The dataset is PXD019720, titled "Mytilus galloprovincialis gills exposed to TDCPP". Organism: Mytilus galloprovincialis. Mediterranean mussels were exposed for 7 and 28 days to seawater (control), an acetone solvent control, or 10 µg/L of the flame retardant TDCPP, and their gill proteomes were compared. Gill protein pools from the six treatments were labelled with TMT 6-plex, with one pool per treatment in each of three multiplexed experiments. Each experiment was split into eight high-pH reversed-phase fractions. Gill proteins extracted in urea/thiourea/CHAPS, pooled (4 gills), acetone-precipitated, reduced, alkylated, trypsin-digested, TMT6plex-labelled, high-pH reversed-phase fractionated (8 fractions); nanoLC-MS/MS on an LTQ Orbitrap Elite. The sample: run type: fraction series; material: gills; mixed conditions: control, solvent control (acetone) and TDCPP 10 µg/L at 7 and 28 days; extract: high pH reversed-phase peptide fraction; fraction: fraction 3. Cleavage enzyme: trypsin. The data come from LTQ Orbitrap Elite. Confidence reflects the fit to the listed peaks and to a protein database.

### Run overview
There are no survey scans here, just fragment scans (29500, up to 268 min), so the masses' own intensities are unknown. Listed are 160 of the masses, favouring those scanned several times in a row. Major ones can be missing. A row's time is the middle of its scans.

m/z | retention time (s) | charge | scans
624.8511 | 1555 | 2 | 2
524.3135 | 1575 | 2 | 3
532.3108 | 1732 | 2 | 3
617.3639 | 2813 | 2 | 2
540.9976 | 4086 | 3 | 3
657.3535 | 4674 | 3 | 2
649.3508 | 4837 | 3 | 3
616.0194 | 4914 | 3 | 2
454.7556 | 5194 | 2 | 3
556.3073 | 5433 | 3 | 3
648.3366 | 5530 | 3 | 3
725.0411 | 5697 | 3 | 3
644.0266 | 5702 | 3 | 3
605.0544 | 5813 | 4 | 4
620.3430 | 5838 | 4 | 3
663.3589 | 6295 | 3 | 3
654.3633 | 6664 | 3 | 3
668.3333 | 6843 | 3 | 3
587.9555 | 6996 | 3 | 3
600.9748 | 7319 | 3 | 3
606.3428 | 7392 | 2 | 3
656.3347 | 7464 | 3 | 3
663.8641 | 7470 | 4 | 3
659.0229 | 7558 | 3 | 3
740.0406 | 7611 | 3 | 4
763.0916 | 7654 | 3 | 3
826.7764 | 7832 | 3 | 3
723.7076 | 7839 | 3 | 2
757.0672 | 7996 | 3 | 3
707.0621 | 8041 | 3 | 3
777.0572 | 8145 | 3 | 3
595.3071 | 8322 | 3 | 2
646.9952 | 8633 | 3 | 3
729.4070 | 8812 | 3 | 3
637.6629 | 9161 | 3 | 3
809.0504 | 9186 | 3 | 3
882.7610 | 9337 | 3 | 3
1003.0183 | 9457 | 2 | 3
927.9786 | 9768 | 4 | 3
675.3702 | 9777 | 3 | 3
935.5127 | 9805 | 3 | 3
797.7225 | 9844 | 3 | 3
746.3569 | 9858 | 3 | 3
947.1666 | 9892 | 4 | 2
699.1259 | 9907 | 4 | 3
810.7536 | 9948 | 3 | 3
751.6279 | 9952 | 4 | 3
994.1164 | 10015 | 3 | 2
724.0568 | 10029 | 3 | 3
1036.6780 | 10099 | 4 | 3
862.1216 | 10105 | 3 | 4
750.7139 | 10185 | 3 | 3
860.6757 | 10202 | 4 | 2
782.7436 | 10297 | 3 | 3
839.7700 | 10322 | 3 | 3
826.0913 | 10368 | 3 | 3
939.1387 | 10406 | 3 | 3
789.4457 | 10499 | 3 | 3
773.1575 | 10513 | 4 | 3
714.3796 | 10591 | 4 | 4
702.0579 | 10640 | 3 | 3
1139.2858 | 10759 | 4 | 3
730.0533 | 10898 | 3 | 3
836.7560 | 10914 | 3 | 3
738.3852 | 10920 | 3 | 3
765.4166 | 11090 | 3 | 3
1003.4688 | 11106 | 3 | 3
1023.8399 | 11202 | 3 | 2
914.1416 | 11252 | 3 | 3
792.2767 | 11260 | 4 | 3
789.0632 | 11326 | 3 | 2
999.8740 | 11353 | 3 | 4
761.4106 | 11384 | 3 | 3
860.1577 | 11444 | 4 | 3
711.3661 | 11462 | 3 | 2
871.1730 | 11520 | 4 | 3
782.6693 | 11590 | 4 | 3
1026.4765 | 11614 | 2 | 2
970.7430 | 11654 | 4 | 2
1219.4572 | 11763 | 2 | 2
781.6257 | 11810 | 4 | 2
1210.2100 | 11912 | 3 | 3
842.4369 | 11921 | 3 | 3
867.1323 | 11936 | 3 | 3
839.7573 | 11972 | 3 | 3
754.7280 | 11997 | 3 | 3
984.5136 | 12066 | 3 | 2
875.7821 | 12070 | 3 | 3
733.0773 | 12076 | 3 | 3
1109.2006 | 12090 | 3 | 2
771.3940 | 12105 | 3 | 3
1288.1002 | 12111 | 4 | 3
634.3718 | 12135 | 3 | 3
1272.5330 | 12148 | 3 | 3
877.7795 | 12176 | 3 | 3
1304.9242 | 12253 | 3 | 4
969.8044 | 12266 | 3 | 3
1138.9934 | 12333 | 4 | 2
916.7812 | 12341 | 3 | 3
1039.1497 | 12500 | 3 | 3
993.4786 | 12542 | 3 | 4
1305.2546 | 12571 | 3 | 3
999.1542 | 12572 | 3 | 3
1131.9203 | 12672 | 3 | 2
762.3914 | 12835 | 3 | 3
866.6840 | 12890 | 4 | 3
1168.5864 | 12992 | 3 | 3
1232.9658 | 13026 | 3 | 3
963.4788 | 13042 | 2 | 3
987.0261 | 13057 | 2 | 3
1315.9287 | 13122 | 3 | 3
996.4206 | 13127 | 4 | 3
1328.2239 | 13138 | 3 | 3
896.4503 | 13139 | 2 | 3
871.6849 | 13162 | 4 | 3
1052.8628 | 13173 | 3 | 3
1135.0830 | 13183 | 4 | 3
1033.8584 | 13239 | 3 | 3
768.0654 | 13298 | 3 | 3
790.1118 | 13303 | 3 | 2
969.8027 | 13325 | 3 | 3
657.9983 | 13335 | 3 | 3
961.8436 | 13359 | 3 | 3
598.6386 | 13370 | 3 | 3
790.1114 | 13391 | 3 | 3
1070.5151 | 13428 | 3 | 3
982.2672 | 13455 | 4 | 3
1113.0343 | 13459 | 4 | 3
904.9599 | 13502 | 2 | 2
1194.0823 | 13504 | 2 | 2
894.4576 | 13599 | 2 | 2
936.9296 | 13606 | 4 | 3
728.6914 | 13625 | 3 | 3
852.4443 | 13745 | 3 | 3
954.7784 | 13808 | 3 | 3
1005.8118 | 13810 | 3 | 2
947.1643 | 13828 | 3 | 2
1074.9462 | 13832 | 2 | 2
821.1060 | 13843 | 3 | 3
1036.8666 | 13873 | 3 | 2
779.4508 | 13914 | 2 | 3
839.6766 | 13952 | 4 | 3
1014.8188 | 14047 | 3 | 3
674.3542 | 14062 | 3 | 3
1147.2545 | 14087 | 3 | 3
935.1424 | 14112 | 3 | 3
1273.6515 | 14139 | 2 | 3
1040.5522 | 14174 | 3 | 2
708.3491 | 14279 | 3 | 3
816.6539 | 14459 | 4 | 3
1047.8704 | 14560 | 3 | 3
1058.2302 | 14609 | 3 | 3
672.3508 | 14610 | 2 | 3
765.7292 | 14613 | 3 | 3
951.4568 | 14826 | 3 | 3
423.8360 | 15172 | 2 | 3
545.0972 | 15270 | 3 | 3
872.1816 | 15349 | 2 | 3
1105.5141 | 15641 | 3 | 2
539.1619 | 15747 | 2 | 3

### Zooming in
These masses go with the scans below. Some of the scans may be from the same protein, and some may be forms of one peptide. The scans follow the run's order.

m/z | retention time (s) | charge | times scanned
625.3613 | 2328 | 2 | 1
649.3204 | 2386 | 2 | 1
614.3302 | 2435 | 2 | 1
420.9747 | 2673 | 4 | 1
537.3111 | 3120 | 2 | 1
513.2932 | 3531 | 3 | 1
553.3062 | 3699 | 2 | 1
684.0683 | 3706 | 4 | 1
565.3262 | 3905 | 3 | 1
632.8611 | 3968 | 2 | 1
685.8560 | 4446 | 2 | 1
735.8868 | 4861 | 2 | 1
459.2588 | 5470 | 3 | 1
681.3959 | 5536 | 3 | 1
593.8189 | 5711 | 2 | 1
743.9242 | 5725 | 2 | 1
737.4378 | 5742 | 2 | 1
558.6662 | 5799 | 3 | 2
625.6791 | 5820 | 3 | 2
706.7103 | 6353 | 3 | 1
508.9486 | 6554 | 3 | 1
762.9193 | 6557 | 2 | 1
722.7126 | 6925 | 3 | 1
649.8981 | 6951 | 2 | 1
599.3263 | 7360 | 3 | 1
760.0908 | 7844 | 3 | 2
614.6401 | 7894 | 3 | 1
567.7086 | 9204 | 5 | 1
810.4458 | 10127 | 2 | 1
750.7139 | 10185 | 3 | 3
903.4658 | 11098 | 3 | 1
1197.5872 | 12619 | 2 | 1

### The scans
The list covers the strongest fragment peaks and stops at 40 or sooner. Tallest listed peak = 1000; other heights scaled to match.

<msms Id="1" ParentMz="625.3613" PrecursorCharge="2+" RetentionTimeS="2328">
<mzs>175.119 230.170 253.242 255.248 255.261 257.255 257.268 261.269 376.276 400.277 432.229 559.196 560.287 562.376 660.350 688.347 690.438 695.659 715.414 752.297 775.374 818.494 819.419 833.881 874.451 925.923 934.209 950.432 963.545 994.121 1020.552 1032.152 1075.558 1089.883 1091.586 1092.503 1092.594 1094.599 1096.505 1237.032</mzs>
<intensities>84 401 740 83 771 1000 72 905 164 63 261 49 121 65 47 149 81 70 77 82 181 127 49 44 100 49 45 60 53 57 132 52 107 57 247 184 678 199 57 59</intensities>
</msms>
Ion assignments: whole tag at 230.170; b2+ at 432.229; b5+ at 775.374; y1+ at 376.276; b4+ at 688.347; y5+ at 818.494; b3+ at 560.287; b6+ at 874.451; y4+ at 690.438; y3+ at 562.376; a4+ at 660.350
Matches: {"[TMT6plex]-SDQQSVK[TMT6plex]": "near certain"}
From: Phosphoinositide phospholipase C (MGAL_10B037915, A0A8B6FRC2)

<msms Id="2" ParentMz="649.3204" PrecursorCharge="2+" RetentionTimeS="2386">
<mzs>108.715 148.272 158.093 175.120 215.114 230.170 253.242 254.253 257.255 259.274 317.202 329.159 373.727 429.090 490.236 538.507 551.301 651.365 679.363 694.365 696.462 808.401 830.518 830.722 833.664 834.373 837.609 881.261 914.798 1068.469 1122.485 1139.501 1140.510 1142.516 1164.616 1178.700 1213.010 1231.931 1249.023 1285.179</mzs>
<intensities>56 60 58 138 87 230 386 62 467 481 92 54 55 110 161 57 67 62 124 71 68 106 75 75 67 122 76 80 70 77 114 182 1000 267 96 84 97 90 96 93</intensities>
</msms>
Ion assignments: whole tag at 230.170; y6+ at 490.236; y1+ at 175.120; b4+ at 679.363; y9+ at 834.373; b5+ at 808.401; b1+ at 317.202; y2-NH3+ at 215.114; b3+ at 551.301; a4+ at 651.365; y1-NH3+ at 158.093; y4-NH3+ at 329.159
Matches: {"[TMT6plex]-SFSQESGGGGR": "near certain"}
From: E3 ubiquitin-protein ligase UBR4 (MGAL_10B056412, A0A8B6GBT4)

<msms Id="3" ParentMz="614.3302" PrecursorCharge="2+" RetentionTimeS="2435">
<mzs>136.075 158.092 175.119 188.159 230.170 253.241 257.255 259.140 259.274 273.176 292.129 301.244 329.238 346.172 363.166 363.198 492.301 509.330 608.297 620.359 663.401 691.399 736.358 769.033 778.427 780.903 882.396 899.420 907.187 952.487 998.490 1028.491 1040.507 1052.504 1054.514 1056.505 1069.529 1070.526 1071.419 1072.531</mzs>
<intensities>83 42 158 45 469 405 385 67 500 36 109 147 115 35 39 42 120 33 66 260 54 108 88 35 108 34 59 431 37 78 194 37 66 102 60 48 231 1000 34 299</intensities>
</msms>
Ion assignments: whole tag at 230.170; y8+ at 899.420; b3+ at 620.359; y1+ at 175.119; a1+ at 301.244; b2+ at 492.301; b1+ at 329.238; b5+ at 778.427; b4+ at 691.399; y7+ at 736.358; immonium Y at 136.075; b7+ at 952.487; y2-NH3+ at 259.140; y6+ at 608.297; y8-NH3+ at 882.396; a4+ at 663.401; y1-NH3+ at 158.092; y3+ at 363.198; int(YQA) at 363.166; y3-NH3+ at 346.172
Matches: {"[TMT6plex]-VYQASSSTR": "near certain"}
From: Myeloid leukemia factor 1 (MGAL_10B001695, A0A8B6BGN5)

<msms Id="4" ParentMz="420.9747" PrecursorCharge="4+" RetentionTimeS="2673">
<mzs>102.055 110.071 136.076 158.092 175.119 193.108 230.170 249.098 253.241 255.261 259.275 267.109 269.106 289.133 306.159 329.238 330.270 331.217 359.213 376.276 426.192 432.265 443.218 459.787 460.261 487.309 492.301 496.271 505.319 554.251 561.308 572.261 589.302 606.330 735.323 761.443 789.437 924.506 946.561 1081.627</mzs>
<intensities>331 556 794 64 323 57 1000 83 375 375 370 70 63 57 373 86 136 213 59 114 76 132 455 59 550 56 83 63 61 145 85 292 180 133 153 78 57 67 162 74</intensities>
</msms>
Ion assignments: whole tag at 230.170; immonium Y at 136.076; immonium H at 110.071; b2+ at 460.261; y3+ at 443.218; y2+ at 306.159; immonium E at 102.055; y1+ at 175.119; y4+ at 572.261; b1+ at 331.217; b3+ at 589.302; b4+ at 946.561; y5+ at 735.323; y4-H2O+ at 554.251; a2+ at 432.265; a3+ at 561.308; int(EH-H2O) at 249.098; y3-NH3+ at 426.192; int(EH) at 267.109; y1-NH3+ at 158.092; int(HM) at 269.106; y2-NH3+ at 289.133; int(EK[TMT6plex]) at 487.309
Matches: {"[TMT6plex]-TEEK[TMT6plex]YEHMR": "near certain"}
From: Tropomyosin (MGAL_10B038529, A0A8B6F4Z9)

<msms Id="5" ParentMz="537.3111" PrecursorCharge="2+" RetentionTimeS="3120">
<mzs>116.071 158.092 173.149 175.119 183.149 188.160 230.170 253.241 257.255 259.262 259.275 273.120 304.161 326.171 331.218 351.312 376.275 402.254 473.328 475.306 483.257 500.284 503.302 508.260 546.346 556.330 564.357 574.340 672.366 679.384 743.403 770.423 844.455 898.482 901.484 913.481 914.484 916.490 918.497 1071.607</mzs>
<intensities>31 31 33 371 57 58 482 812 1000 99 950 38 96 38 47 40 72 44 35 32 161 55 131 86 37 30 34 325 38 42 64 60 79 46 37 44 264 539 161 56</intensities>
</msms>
Ion assignments: whole tag at 230.170; y1+ at 175.119; b4+ at 574.340; y4-NH3+ at 483.257; b3+ at 503.302; y7+ at 743.403; y4+ at 500.284; b1+ at 331.218; b2+ at 402.254; y6+ at 672.366; y2-NH3+ at 273.120; int(PLD) at 326.171; a4+ at 546.346; a3+ at 475.306; y1-NH3+ at 158.092; b4-H2O+ at 556.330
Matches: {"[TMT6plex]-TATAPLDR": "near certain"}
From: Solute carrier family 25 (Mitochondrial phosphate transporter), member 23/24/25/41 (MGAL_10B016271, A0A8B6GJA5)

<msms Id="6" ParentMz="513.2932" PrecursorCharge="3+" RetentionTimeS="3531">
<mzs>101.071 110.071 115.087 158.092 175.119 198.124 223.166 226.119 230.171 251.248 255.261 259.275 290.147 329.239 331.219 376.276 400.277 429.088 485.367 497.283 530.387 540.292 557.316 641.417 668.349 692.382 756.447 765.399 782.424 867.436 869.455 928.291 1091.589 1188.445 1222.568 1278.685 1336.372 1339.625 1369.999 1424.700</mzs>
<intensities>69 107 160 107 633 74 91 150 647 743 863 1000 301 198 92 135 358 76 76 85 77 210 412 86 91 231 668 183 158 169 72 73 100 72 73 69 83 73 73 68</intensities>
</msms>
Ion assignments: b5+ at 756.447; whole tag at 230.171; y1+ at 175.119; y4+ at 557.316; b2+ at 400.277; y4-NH3+ at 540.292; b1+ at 329.239; y6-NH3+ at 765.399; y6+ at 782.424; y1-NH3+ at 158.092; y2+ at 331.219; y5-NH3+ at 668.349; b4+ at 641.417; a3+ at 485.367; immonium Q at 101.071
Matches: {"[TMT6plex]-VALQDPQPERR": "near certain"}
From: Serrate RNA effector molecule homolog (MGAL_10B021945, A0A8B6DIC8)

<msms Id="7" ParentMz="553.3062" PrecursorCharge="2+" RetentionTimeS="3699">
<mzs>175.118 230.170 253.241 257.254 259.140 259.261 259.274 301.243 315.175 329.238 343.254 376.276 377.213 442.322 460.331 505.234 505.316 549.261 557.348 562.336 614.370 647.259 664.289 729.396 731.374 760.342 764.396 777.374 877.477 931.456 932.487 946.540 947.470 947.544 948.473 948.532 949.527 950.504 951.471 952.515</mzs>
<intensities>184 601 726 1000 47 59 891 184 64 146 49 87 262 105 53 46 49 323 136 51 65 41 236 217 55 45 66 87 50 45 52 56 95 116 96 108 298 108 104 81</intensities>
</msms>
Ion assignments: nothing assigned
Matches: unassigned

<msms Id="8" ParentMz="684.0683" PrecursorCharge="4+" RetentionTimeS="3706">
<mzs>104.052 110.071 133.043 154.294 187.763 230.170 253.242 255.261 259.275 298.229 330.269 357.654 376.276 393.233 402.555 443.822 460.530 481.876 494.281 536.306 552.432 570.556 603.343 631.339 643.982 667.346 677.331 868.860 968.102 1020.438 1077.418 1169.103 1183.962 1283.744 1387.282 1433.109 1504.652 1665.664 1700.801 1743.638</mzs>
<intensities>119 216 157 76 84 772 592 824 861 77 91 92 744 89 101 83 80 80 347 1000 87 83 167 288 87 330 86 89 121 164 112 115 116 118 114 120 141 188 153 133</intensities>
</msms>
Ion assignments: y2+ at 536.306; whole tag at 230.170; y1+ at 376.276; b2+ at 494.281; y3+ at 667.346; b3+ at 631.339; immonium H at 110.071; a3+ at 603.343; b6+ at 1020.438; immonium C(cam) at 133.043; immonium M at 104.052; b1+ at 393.233
Matches: {"[TMT6plex]-YTHC[Carbamidomethyl]NDK[TMT6plex]SDEDENMC[Carbamidomethyl]K[TMT6plex]": "very likely"}
From: Uncharacterized protein (MGAL_10B015990, A0A8B6BZF5)

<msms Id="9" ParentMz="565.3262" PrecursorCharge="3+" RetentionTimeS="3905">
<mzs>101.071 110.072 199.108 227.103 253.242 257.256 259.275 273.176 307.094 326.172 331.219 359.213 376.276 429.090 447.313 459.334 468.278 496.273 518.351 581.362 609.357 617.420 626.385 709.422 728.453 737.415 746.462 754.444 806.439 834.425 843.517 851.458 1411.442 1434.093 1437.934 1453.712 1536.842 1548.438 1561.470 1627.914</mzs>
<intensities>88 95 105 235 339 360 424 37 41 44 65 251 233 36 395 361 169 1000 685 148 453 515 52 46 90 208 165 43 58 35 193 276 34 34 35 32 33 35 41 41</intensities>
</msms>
Ion assignments: b2+ at 496.273; y3+ at 518.351; y4+ at 617.420; b3+ at 609.357; y2+ at 447.313; b5+ at 851.458; b1+ at 359.213; int(PE) at 227.103; y1+ at 376.276; b4+ at 737.415; y6+ at 843.517; a2+ at 468.278; y5+ at 746.462; a3+ at 581.362; int(PE-CO) at 199.108; immonium H at 110.072; y5-H2O+ at 728.453; immonium Q at 101.071; a1+ at 331.219; a4+ at 709.422; int(PEV) at 326.172; b5-NH3+ at 834.425
Matches: {"[TMT6plex]-EHLQNPEVAAK[TMT6plex]": "near certain"}
From: Stress-induced-phosphoprotein 1 (MGAL_10B006565, A0A8B6HJH3)

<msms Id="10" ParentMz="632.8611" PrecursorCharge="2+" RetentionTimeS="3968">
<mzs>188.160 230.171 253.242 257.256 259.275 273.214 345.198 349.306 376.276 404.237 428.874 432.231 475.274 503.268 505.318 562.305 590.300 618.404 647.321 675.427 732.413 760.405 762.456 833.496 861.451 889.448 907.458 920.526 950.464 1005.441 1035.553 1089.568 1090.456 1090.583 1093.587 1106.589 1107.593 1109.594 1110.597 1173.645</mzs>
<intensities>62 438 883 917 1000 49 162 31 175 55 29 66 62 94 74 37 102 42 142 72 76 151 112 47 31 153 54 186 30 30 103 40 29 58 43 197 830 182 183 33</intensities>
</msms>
Ion assignments: whole tag at 230.171; y7+ at 920.526; y1+ at 376.276; b1+ at 345.198; b7+ at 889.448; b6+ at 760.405; b5+ at 647.321; y5+ at 762.456; b4+ at 590.300; b3+ at 503.268; a6+ at 732.413; y2+ at 505.318; y4+ at 675.427; b2+ at 432.231; a3+ at 475.274; a2+ at 404.237; y6+ at 833.496; y3+ at 618.404; a4+ at 562.305; a7+ at 861.451
Matches: {"[TMT6plex]-DSASGLEK[TMT6plex]": "near certain"}
From: Myeloid leukemia factor 1 (MGAL_10B001695, A0A8B6BGN5)

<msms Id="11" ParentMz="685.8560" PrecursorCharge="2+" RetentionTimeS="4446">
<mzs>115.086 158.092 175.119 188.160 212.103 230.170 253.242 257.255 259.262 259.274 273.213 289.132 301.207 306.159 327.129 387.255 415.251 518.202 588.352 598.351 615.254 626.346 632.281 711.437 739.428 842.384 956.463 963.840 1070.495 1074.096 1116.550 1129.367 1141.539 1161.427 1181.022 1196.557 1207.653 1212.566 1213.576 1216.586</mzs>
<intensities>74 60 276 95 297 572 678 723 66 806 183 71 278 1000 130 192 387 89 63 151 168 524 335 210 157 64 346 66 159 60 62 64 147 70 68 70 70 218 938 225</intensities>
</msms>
Ion assignments: y2+ at 306.159; whole tag at 230.170; b4+ at 626.346; b2+ at 415.251; y8+ at 956.463; y5+ at 632.281; int(NP) at 212.103; b1+ at 301.207; y1+ at 175.119; a5+ at 711.437; a2+ at 387.255; a1+ at 273.213; y5-NH3+ at 615.254; y9+ at 1070.495; b5+ at 739.428; a4+ at 598.351; int(PND) at 327.129; y4-NH3+ at 518.202; y2-NH3+ at 289.132; y7-NH3+ at 842.384; y1-NH3+ at 158.092
Matches: {"[TMT6plex]-ANPNIPNDMR": "near certain"}
From: Fumarylacetoacetase-like C-terminal domain-containing protein (MGAL_10B070007, A0A8B6EHT6)

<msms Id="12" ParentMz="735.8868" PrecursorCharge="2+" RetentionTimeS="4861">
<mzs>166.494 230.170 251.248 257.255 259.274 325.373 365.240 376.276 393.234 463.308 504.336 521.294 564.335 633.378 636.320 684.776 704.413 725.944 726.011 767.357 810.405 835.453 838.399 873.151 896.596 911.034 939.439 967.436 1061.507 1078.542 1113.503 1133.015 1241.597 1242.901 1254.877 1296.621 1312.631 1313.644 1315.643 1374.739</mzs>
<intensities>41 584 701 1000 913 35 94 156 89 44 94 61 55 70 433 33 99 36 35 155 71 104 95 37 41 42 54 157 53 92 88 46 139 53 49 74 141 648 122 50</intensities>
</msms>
Ion assignments: whole tag at 230.170; b3+ at 636.320; b6+ at 967.436; y1+ at 376.276; b4+ at 767.357; y5+ at 835.453; y4+ at 704.413; b5+ at 838.399; a1+ at 365.240; y2+ at 504.336; y7+ at 1078.542; b1+ at 393.234; a5+ at 810.405; y3+ at 633.378; b2+ at 521.294; y7-NH3+ at 1061.507
Matches: {"[TMT6plex]-YQDMAEQK[TMT6plex]": "near certain"}
From: Nuclear migration protein nudC (MGAL_10B074680, A0A8B6GXZ3)

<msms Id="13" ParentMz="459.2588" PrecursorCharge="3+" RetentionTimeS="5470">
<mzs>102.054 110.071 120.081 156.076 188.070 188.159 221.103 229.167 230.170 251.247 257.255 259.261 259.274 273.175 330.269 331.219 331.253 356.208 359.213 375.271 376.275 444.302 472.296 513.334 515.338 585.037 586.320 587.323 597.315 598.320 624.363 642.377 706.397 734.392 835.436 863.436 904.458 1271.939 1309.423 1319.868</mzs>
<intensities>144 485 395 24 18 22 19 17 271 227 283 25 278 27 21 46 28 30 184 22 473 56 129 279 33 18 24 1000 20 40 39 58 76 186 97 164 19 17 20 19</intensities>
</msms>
Ion assignments: b3+ at 587.323; immonium H at 110.071; y1+ at 376.275; immonium F at 120.081; y2+ at 513.334; whole tag at 230.170; b4+ at 734.392; b1+ at 359.213; b5+ at 863.436; immonium E at 102.054; b2+ at 472.296; a5+ at 835.436; a4+ at 706.397; y3+ at 642.377; a2+ at 444.302; a1+ at 331.219; y3-H2O+ at 624.363
Matches: {"[TMT6plex]-ELDFEHK[TMT6plex]": "near certain"}
From: Glucosamine 6-phosphate N-acetyltransferase (MGAL_10B022082, A0A8B6DQR7)

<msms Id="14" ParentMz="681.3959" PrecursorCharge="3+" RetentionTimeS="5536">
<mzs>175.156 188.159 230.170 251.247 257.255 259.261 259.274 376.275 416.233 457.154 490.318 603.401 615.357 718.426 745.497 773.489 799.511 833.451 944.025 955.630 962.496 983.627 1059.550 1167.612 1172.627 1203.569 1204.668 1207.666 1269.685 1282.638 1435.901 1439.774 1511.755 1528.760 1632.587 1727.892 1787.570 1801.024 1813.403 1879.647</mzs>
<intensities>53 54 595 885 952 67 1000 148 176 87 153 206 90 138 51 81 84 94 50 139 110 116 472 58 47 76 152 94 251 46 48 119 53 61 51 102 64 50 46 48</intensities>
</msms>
Ion assignments: whole tag at 230.170; y7+ at 1059.550; y9+ at 1269.685; y3+ at 603.401; b2+ at 416.233; y2+ at 490.318; y1+ at 376.275; a5+ at 955.630; y4+ at 718.426; b9+ at 1439.774; b5+ at 983.627; y6+ at 962.496; y5+ at 833.451; int(PEDD) at 457.154; b3+ at 773.489; a3+ at 745.497; y8+ at 1172.627
Matches: {"[TMT6plex]-GEK[TMT6plex]PLPEDDINK[TMT6plex]": "near certain"}
From: Eukaryotic translation initiation factor 3 subunit H (MGAL_10B032148, A0A8B6CXE3)

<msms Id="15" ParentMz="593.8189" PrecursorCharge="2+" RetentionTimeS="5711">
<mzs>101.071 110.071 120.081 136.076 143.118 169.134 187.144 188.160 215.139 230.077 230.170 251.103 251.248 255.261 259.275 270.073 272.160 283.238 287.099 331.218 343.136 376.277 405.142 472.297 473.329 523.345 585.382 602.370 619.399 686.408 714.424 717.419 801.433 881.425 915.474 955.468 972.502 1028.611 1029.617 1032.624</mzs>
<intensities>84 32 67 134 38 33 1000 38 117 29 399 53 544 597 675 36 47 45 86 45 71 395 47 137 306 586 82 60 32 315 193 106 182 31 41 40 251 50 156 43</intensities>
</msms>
Ion assignments: a2+ at 187.144; y2+ at 523.345; whole tag at 230.170; y1+ at 376.277; y3+ at 686.408; y6+ at 972.502; y4+ at 801.433; immonium Y at 136.076; b2+ at 215.139; int(GND) at 287.099; immonium F at 120.081; b3+ at 272.160; y5+ at 915.474; y6-NH3+ at 955.468; int(ND) at 230.077
Matches: {"TLGNDYFK[TMT6plex]": "near certain"}
From: Stress-induced-phosphoprotein 1 (MGAL_10B006565, A0A8B6HJH3)

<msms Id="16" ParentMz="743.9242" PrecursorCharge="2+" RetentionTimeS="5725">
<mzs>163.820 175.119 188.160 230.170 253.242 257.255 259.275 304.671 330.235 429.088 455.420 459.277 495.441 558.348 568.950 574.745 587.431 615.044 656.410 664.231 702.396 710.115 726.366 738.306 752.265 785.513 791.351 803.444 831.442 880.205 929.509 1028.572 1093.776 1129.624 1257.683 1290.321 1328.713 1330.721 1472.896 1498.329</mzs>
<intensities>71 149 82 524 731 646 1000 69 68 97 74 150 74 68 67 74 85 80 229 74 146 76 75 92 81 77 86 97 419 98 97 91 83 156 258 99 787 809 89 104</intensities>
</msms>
Ion assignments: whole tag at 230.170; b6+ at 831.442; y6+ at 656.410; y11+ at 1129.624; b2+ at 459.277; y1+ at 175.119; b5+ at 702.396; a6+ at 803.444; y9+ at 929.509; y10+ at 1028.572; b3+ at 558.348; a1+ at 330.235
Matches: {"[TMT6plex]-QTVSGEPALSIR": "near certain"}
From: CD80-like immunoglobulin C2-set domain-containing protein (MGAL_10B046992, A0A8B6GVE1)

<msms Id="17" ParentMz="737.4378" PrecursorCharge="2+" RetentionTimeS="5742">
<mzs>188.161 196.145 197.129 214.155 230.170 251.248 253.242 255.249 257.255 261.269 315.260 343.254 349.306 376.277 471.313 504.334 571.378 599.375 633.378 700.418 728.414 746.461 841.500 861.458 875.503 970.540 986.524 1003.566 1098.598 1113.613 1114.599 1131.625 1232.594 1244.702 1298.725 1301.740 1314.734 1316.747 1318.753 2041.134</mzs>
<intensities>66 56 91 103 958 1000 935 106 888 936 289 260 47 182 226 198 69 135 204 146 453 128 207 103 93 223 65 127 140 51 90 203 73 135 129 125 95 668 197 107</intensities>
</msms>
Ion assignments: whole tag at 230.170; b4+ at 728.414; a1+ at 315.260; b1+ at 343.254; b2+ at 471.313; b6+ at 970.540; b5+ at 841.500; y3+ at 633.378; y7+ at 1131.625; y2+ at 504.334; y1+ at 376.277; a4+ at 700.418; b7+ at 1098.598; b3+ at 599.375; y4+ at 746.461; y6+ at 1003.566; y5+ at 875.503; y7-NH3+ at 1114.599; a3+ at 571.378; y7-H2O+ at 1113.613
Matches: {"[TMT6plex]-IQQEIEQK[TMT6plex]": "near certain"}
From: Nuclear migration protein nudC (MGAL_10B074680, A0A8B6GXZ3)

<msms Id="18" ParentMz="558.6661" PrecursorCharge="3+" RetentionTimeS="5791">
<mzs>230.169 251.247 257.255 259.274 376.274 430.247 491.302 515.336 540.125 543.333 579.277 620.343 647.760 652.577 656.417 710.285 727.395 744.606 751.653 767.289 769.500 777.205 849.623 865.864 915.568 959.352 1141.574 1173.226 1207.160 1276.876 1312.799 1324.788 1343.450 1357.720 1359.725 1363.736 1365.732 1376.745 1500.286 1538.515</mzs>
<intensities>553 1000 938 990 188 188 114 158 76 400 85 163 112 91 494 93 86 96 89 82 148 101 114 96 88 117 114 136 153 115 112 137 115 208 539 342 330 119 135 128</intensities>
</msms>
Ion assignments: whole tag at 230.169; b4+ at 656.417; b3+ at 543.333; b2+ at 430.247; y1+ at 376.274; y3+ at 620.343; a3+ at 515.336; b5+ at 769.500; y2+ at 491.302
Matches: {"[TMT6plex]-EAILLEREDK[TMT6plex]": "near certain"}
From: ATP synthase F(0) complex subunit e, mitochondrial (MGAL_10B020123, A0A8B6H2X2)

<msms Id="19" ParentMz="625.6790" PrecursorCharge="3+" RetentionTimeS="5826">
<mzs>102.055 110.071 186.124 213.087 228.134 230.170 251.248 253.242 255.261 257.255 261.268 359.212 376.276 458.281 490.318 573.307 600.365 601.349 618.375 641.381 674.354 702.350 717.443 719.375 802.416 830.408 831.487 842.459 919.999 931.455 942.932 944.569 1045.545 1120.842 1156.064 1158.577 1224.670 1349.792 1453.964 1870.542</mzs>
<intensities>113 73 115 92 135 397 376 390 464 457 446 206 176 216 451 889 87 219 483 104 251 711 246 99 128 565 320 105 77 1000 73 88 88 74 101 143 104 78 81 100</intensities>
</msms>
Ion assignments: b6+ at 931.455; y2+ at 490.318; whole tag at 230.170; y5+ at 831.487; b3+ at 601.349; b1+ at 359.212; y1+ at 376.276; immonium E at 102.055; y6+ at 944.569
Matches: {"[TMT6plex]-ELEESNIPIMNK[TMT6plex]": "toss-up"}
From: Myb/SANT-like DNA-binding domain-containing protein (MGAL_10B061147, A0A8B6G8X0), if the peptide is right

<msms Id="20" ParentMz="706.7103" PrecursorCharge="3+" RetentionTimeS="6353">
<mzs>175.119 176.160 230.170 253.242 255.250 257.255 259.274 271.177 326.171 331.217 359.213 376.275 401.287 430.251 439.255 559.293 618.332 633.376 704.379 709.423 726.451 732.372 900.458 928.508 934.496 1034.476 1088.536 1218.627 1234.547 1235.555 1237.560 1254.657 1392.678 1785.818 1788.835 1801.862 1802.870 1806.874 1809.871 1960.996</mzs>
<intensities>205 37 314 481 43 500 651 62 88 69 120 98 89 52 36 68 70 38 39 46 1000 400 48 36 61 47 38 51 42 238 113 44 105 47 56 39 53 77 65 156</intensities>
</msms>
Ion assignments: y6+ at 726.451; whole tag at 230.170; y1+ at 175.119; b1+ at 359.213; b8+ at 1392.678; y3+ at 401.287; int(PVE) at 326.171; a1+ at 331.217; b3+ at 559.293; y2-NH3+ at 271.177; b2+ at 430.251; y6-NH3+ at 709.423; y9+ at 1088.536; y8+ at 928.508; int(PVEL) at 439.255
Matches: {"[TMT6plex]-EAEK[TMT6plex]NC[Carbamidomethyl]SDPVELLR": "very likely"}

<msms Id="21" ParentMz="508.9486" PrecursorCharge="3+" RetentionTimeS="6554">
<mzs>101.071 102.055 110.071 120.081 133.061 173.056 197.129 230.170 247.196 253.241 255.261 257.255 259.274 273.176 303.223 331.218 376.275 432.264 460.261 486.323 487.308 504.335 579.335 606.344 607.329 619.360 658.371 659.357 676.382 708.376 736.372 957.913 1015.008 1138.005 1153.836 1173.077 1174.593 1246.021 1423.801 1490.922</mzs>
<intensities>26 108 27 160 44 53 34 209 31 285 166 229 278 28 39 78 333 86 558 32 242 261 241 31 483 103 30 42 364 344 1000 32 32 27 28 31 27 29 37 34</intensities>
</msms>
Ion assignments: b4+ at 736.372; b2+ at 460.261; b3+ at 607.329; y4+ at 676.382; a4+ at 708.376; y1+ at 376.275; y2+ at 504.335; y2-NH3+ at 487.308; a3+ at 579.335; whole tag at 230.170; immonium F at 120.081; immonium E at 102.055; y3+ at 619.360; a2+ at 432.264; b1+ at 331.218; int(GD) at 173.056; y4-NH3+ at 659.357; a1+ at 303.223; y2-H2O+ at 486.323; y4-H2O+ at 658.371; immonium Q at 101.071
Matches: {"[TMT6plex]-TEFEIGDQK[TMT6plex]": "near certain"}
From: CD80-like immunoglobulin C2-set domain-containing protein (MGAL_10B046992, A0A8B6GVE1)

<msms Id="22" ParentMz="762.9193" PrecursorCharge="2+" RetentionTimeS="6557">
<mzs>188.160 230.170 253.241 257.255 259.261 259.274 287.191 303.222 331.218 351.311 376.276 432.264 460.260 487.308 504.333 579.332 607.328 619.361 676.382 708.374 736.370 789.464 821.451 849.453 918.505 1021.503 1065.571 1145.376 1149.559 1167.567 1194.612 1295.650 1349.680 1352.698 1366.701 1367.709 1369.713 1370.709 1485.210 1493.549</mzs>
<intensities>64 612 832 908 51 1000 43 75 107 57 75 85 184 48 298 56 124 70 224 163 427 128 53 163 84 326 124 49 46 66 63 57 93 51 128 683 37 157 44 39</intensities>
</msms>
Same neutral mass as scan 21, at another charge and at about the same time. Recurring here: scan 21's b1+, b2+, b3+, b4+, y1+, y2+, y3+ and y4+.
Ion assignments: whole tag at 230.170; b4+ at 736.370; b7+ at 1021.503; y2+ at 504.333; y4+ at 676.382; b2+ at 460.260; b5+ at 849.453; a4+ at 708.374; y5+ at 789.464; y7+ at 1065.571; b3+ at 607.328; b1+ at 331.218; a2+ at 432.264; y6+ at 918.505; a1+ at 303.222; y1+ at 376.276; y3+ at 619.361; y8+ at 1194.612; a3+ at 579.332; y2-NH3+ at 487.308; b8+ at 1149.559
Matches: {"[TMT6plex]-TEFEIGDQK[TMT6plex]": "near certain"}
From: CD80-like immunoglobulin C2-set domain-containing protein (MGAL_10B046992, A0A8B6GVE1)

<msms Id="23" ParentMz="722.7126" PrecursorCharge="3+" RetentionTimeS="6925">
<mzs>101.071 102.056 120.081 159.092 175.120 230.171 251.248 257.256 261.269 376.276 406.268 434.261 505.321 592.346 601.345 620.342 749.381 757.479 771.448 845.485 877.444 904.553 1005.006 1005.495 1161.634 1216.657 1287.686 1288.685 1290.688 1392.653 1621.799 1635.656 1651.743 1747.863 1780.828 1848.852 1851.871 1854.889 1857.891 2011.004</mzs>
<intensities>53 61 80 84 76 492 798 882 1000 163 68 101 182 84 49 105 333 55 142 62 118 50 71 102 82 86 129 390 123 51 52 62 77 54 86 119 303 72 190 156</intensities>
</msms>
Ion assignments: whole tag at 230.171; b4+ at 749.381; y2+ at 505.321; y1+ at 376.276; b5+ at 877.444; b3+ at 620.342; b6+ at 1005.495; b2+ at 434.261; immonium W at 159.092; a3+ at 592.346; y7+ at 1161.634; immonium F at 120.081; a2+ at 406.268; immonium E at 102.056; y4-NH3+ at 757.479; immonium Q at 101.071
Matches: {"[TMT6plex]-GFWEQQEEERIEK[TMT6plex]": "near certain"}
From: Eukaryotic translation initiation factor 3 subunit A (MGAL_10B047468, A0A8B6EYI6)

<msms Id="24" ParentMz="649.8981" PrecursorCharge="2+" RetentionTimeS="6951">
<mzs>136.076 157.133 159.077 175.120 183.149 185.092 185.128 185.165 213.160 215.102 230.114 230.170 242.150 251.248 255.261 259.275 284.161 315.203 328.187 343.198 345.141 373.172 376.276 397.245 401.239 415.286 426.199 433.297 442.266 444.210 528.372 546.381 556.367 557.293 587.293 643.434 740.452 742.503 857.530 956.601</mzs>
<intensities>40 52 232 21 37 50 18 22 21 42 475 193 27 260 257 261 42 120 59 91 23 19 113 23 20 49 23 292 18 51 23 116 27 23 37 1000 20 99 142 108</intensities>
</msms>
Ion assignments: y4+ at 643.434; b3+ at 230.114; y2+ at 433.297; b2+ at 159.077; whole tag at 230.170; y6+ at 857.530; a4+ at 315.203; y3+ at 546.381; y1+ at 376.276; y7+ at 956.601; y5+ at 742.503; b4+ at 343.198; int(IVD) at 328.187; int(AI-CO) at 157.133; y2-H2O+ at 415.286; int(VD) at 215.102; int(GAI) at 242.150; b6+ at 557.293; y3-H2O+ at 528.372; int(IV-CO) at 185.165; int(IV) at 213.160; b5+ at 442.266; int(AI) at 185.128
Matches: {"TGAIVDVPIGK[TMT6plex]": "near certain"}
From: ATP synthase subunit alpha (MGAL_10B056553, A0A8B6CRC1)

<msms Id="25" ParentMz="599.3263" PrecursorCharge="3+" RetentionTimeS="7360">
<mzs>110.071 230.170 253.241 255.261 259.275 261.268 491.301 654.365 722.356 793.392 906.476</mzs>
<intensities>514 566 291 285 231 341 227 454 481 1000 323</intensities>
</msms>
Ion assignments: b5+ at 793.392; whole tag at 230.170; immonium H at 110.071; b4+ at 722.356; y3+ at 654.365; b6+ at 906.476; y2+ at 491.301
Matches: {"[TMT6plex]-DFETAIVHYDK[TMT6plex]": "near certain"}
From: Stress-induced-phosphoprotein 1 (MGAL_10B006565, A0A8B6HJH3)

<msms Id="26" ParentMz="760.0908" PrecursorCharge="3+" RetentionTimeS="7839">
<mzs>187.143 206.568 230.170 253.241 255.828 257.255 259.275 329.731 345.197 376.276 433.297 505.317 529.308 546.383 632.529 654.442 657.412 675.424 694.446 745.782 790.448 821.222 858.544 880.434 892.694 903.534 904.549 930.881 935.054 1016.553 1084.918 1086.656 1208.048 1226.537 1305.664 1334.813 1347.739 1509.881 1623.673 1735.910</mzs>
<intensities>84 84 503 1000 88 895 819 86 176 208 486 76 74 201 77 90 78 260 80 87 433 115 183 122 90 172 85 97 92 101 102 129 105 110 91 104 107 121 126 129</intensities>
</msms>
Ion assignments: whole tag at 230.170; y2+ at 433.297; y5+ at 790.448; y4+ at 675.424; y1+ at 376.276; y3+ at 546.383; b4+ at 858.544; y6+ at 903.534; b6+ at 1086.656; y4-H2O+ at 657.412
Matches: {"[TMT6plex]-K[TMT6plex]GDVVEC[Carbamidomethyl]EIDEIGK[TMT6plex]": "near certain"}
From: Fumarylacetoacetase-like C-terminal domain-containing protein (MGAL_10B070007, A0A8B6EHT6)

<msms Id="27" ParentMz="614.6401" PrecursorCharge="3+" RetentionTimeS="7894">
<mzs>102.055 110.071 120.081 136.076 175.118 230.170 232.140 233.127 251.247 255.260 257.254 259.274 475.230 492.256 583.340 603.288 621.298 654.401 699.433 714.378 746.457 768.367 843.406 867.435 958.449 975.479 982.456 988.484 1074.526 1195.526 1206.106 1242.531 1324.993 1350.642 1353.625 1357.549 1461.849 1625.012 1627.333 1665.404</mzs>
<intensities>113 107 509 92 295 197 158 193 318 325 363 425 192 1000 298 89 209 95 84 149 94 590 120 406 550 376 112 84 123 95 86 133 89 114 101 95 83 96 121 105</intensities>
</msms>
Ion assignments: y4+ at 492.256; y6+ at 768.367; b6-NH3+ at 958.449; immonium F at 120.081; y7+ at 867.435; b6+ at 975.479; b3-NH3+ at 583.340; y1+ at 175.118; y5+ at 621.298; whole tag at 230.170; y4-NH3+ at 475.230; y2+ at 232.140; b4-NH3+ at 714.378; y10+ at 1242.531; b7+ at 1074.526; b9+ at 1350.642; immonium E at 102.055; y8+ at 982.456; y11+ at 1357.549; immonium Y at 136.076; y5-H2O+ at 603.288
Matches: {"[TMT6plex]-VRDMEDVFEPYGR": "near certain"}
From: Splicing factor, arginine/serine-rich 7 (MGAL_10B021270, A0A8B6FVC3)

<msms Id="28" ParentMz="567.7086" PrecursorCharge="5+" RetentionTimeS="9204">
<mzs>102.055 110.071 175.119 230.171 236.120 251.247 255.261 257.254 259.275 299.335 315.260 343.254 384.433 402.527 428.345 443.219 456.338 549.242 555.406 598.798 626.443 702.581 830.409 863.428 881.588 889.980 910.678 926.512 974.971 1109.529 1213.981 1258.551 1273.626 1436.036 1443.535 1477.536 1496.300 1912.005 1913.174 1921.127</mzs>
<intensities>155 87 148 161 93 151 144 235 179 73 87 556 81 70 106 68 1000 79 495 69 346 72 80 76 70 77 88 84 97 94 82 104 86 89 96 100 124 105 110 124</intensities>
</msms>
Ion assignments: b2+ at 456.338; b1+ at 343.254; b3+ at 555.406; b4+ at 626.443; whole tag at 230.171; immonium E at 102.055; y1+ at 175.119; a2+ at 428.345; a1+ at 315.260; immonium H at 110.071; y3+ at 443.219
Matches: {"[TMT6plex]-LIVAETELERTEEK[TMT6plex]YEHMR": "very likely"}
From: Tropomyosin (MGAL_10B038529, A0A8B6F4Z9)

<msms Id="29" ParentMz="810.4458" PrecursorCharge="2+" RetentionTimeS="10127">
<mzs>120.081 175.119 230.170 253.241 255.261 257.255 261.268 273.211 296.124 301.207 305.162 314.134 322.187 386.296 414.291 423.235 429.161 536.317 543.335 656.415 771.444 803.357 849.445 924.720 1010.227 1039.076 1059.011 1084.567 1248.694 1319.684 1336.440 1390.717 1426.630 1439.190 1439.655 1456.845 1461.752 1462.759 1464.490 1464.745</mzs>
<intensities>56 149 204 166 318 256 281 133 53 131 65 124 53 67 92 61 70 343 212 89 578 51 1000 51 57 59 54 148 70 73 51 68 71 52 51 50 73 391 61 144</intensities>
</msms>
Ion assignments: y7+ at 849.445; b5+ at 771.444; y4+ at 536.317; b3+ at 543.335; whole tag at 230.170; y1+ at 175.119; b8+ at 1084.567; a1+ at 273.211; b1+ at 301.207; int(DPT) at 314.134; b2+ at 414.291; b4+ at 656.415; y11+ at 1319.684; int(DPTD) at 429.161; a2+ at 386.296; y2-NH3+ at 305.162; y3+ at 423.235; immonium F at 120.081; y2+ at 322.187; int(DPT-H2O) at 296.124
Matches: {"[TMT6plex]-AIELDPTDITFR": "near certain"}
From: Stress-induced-phosphoprotein 1 (MGAL_10B006565, A0A8B6HJH3)

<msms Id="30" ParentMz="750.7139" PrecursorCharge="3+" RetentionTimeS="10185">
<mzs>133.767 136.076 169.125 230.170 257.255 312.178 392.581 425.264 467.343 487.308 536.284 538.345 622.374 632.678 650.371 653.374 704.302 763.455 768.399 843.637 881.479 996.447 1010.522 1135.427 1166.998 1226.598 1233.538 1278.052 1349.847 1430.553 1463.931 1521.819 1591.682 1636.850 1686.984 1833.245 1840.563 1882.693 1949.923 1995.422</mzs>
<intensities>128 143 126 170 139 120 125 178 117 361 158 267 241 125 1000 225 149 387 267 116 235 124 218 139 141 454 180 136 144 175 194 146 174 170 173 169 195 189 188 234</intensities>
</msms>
Ion assignments: b4+ at 650.371; y10+ at 1226.598; b5+ at 763.455; b3+ at 487.308; y4+ at 538.345; y6+ at 768.399; a4+ at 622.374; y7+ at 881.479; y5+ at 653.374; y8+ at 1010.522; y3+ at 425.264; whole tag at 230.170; immonium Y at 136.076; y2+ at 312.178
Matches: {"[TMT6plex]-SLGYLTC[Carbamidomethyl]SEELDDILHR": "near certain"}
From: Calmodulin (MGAL_10B081745, A0A8B6DEW6)

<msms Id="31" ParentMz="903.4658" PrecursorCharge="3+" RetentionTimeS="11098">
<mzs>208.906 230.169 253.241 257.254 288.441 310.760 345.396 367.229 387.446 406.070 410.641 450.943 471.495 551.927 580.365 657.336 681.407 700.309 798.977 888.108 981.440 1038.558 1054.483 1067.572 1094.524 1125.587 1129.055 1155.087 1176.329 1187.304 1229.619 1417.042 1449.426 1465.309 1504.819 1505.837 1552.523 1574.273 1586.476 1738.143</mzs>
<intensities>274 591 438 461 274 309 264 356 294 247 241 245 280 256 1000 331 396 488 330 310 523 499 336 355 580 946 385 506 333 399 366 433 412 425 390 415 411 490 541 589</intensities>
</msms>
Ion assignments: y3+ at 580.365; y8+ at 1125.587; whole tag at 230.169; b8+ at 1094.524; b7+ at 981.440; y7+ at 1038.558; y4+ at 681.407; b1+ at 367.229
Matches: {"[TMT6plex]-HPEGDDTLLQFTSDELTGFK[TMT6plex]": "very likely"}
From: Alpha-galactosidase (MGAL_10B030164, A0A8B6FIB0)

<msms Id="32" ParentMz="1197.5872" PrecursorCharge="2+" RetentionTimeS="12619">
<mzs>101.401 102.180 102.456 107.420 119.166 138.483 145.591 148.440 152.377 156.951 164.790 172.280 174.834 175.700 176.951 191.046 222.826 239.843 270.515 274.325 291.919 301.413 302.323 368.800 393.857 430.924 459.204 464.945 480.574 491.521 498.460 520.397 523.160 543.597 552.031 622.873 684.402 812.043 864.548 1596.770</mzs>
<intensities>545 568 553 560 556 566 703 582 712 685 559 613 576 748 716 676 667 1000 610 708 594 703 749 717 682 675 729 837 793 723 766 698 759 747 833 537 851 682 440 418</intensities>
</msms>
Ion assignments: nothing assigned
Matches: no confident match

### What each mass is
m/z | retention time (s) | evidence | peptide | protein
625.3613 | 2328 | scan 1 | [TMT6plex]-SDQQSVK[TMT6plex] | Phosphoinositide phospholipase C (A0A8B6FRC2)
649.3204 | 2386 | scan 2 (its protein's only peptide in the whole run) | [TMT6plex]-SFSQESGGGGR | E3 ubiquitin-protein ligase UBR4 (A0A8B6GBT4) (rests on one peptide)
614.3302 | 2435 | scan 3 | [TMT6plex]-VYQASSSTR | Myeloid leukemia factor 1 (A0A8B6BGN5)
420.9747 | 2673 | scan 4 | [TMT6plex]-TEEK[TMT6plex]YEHMR | Tropomyosin (A0A8B6F4Z9)
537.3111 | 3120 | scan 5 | [TMT6plex]-TATAPLDR | Solute carrier family 25 (Mitochondrial phosphate transporter), member 23/24/25/41 (A0A8B6GJA5)
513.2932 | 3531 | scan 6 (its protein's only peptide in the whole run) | [TMT6plex]-VALQDPQPERR | Serrate RNA effector molecule homolog (A0A8B6DIC8) (rests on one peptide)
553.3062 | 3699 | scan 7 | no label | -
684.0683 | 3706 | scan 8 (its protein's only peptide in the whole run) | [TMT6plex]-YTHC[Carbamidomethyl]NDK[TMT6plex]SDEDENMC[Carbamidomethyl]K[TMT6plex] | Uncharacterized protein (A0A8B6BZF5) (rests on one peptide)
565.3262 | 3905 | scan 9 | [TMT6plex]-EHLQNPEVAAK[TMT6plex] | Stress-induced-phosphoprotein 1 (A0A8B6HJH3)
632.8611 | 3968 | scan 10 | [TMT6plex]-DSASGLEK[TMT6plex] | Myeloid leukemia factor 1 (A0A8B6BGN5)
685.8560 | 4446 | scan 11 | [TMT6plex]-ANPNIPNDMR | Fumarylacetoacetase-like C-terminal domain-containing protein (A0A8B6EHT6)
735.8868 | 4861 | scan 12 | [TMT6plex]-YQDMAEQK[TMT6plex] | Nuclear migration protein nudC (A0A8B6GXZ3)
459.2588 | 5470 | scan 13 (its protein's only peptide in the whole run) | [TMT6plex]-ELDFEHK[TMT6plex] | Glucosamine 6-phosphate N-acetyltransferase (A0A8B6DQR7) (rests on one peptide)
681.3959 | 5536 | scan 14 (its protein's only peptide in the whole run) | [TMT6plex]-GEK[TMT6plex]PLPEDDINK[TMT6plex] | Eukaryotic translation initiation factor 3 subunit H (A0A8B6CXE3) (rests on one peptide)
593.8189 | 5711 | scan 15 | TLGNDYFK[TMT6plex] | Stress-induced-phosphoprotein 1 (A0A8B6HJH3)
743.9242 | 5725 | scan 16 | [TMT6plex]-QTVSGEPALSIR | CD80-like immunoglobulin C2-set domain-containing protein (A0A8B6GVE1)
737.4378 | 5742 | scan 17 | [TMT6plex]-IQQEIEQK[TMT6plex] | Nuclear migration protein nudC (A0A8B6GXZ3)
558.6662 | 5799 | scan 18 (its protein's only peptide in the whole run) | [TMT6plex]-EAILLEREDK[TMT6plex] | ATP synthase F(0) complex subunit e, mitochondrial (A0A8B6H2X2) (rests on one peptide)
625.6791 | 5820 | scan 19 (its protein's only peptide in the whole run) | [TMT6plex]-ELEESNIPIMNK[TMT6plex] (uncertain) | Myb/SANT-like DNA-binding domain-containing protein (A0A8B6G8X0), if the peptide is right (rests on one peptide)
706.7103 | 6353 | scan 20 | [TMT6plex]-EAEK[TMT6plex]NC[Carbamidomethyl]SDPVELLR | -
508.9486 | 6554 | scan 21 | [TMT6plex]-TEFEIGDQK[TMT6plex] | CD80-like immunoglobulin C2-set domain-containing protein (A0A8B6GVE1)
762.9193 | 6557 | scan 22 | [TMT6plex]-TEFEIGDQK[TMT6plex] | CD80-like immunoglobulin C2-set domain-containing protein (A0A8B6GVE1)
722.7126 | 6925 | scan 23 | [TMT6plex]-GFWEQQEEERIEK[TMT6plex] | Eukaryotic translation initiation factor 3 subunit A (A0A8B6EYI6)
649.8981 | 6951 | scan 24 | TGAIVDVPIGK[TMT6plex] | ATP synthase subunit alpha (A0A8B6CRC1)
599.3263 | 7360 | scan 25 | [TMT6plex]-DFETAIVHYDK[TMT6plex] | Stress-induced-phosphoprotein 1 (A0A8B6HJH3)
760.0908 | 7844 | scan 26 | [TMT6plex]-K[TMT6plex]GDVVEC[Carbamidomethyl]EIDEIGK[TMT6plex] | Fumarylacetoacetase-like C-terminal domain-containing protein (A0A8B6EHT6)
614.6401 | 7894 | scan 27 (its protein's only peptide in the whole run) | [TMT6plex]-VRDMEDVFEPYGR | Splicing factor, arginine/serine-rich 7 (A0A8B6FVC3) (rests on one peptide)
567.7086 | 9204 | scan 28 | [TMT6plex]-LIVAETELERTEEK[TMT6plex]YEHMR | Tropomyosin (A0A8B6F4Z9)
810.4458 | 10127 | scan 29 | [TMT6plex]-AIELDPTDITFR | Stress-induced-phosphoprotein 1 (A0A8B6HJH3)
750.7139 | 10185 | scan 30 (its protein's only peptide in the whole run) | [TMT6plex]-SLGYLTC[Carbamidomethyl]SEELDDILHR | Calmodulin (A0A8B6DEW6) (rests on one peptide)
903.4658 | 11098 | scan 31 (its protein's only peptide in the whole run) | [TMT6plex]-HPEGDDTLLQFTSDELTGFK[TMT6plex] | Alpha-galactosidase (A0A8B6FIB0) (rests on one peptide)
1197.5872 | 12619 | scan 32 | no label | -

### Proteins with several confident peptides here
- Scans 3 and 10: 2 peptides of Myeloid leukemia factor 1 (MGAL_10B001695, A0A8B6BGN5). These scans cover residues 128-136 and 151-158 of its 250 residues.
- Scans 4 and 28: 2 peptides of Tropomyosin (MGAL_10B038529, A0A8B6F4Z9). These scans cover residues 169-187 of its 284 residues.
- Scans 9, 15, 25 and 29: 4 peptides of Stress-induced-phosphoprotein 1 (MGAL_10B006565, A0A8B6HJH3). These scans cover residues 257-279, 382-389 and 534-544 of its 557 residues.
- Scans 11 and 26: 2 peptides of Fumarylacetoacetase-like C-terminal domain-containing protein (MGAL_10B070007, A0A8B6EHT6). These scans cover residues 30-39 and 269-282 of its 288 residues.
- Scans 12 and 17: 2 peptides of Nuclear migration protein nudC (MGAL_10B074680, A0A8B6GXZ3). These scans cover residues 59-66 and 116-123 of its 333 residues.
- Scans 16, 21 and 22: 2 peptides of CD80-like immunoglobulin C2-set domain-containing protein (MGAL_10B046992, A0A8B6GVE1). These scans cover residues 142-162 of its 387 residues.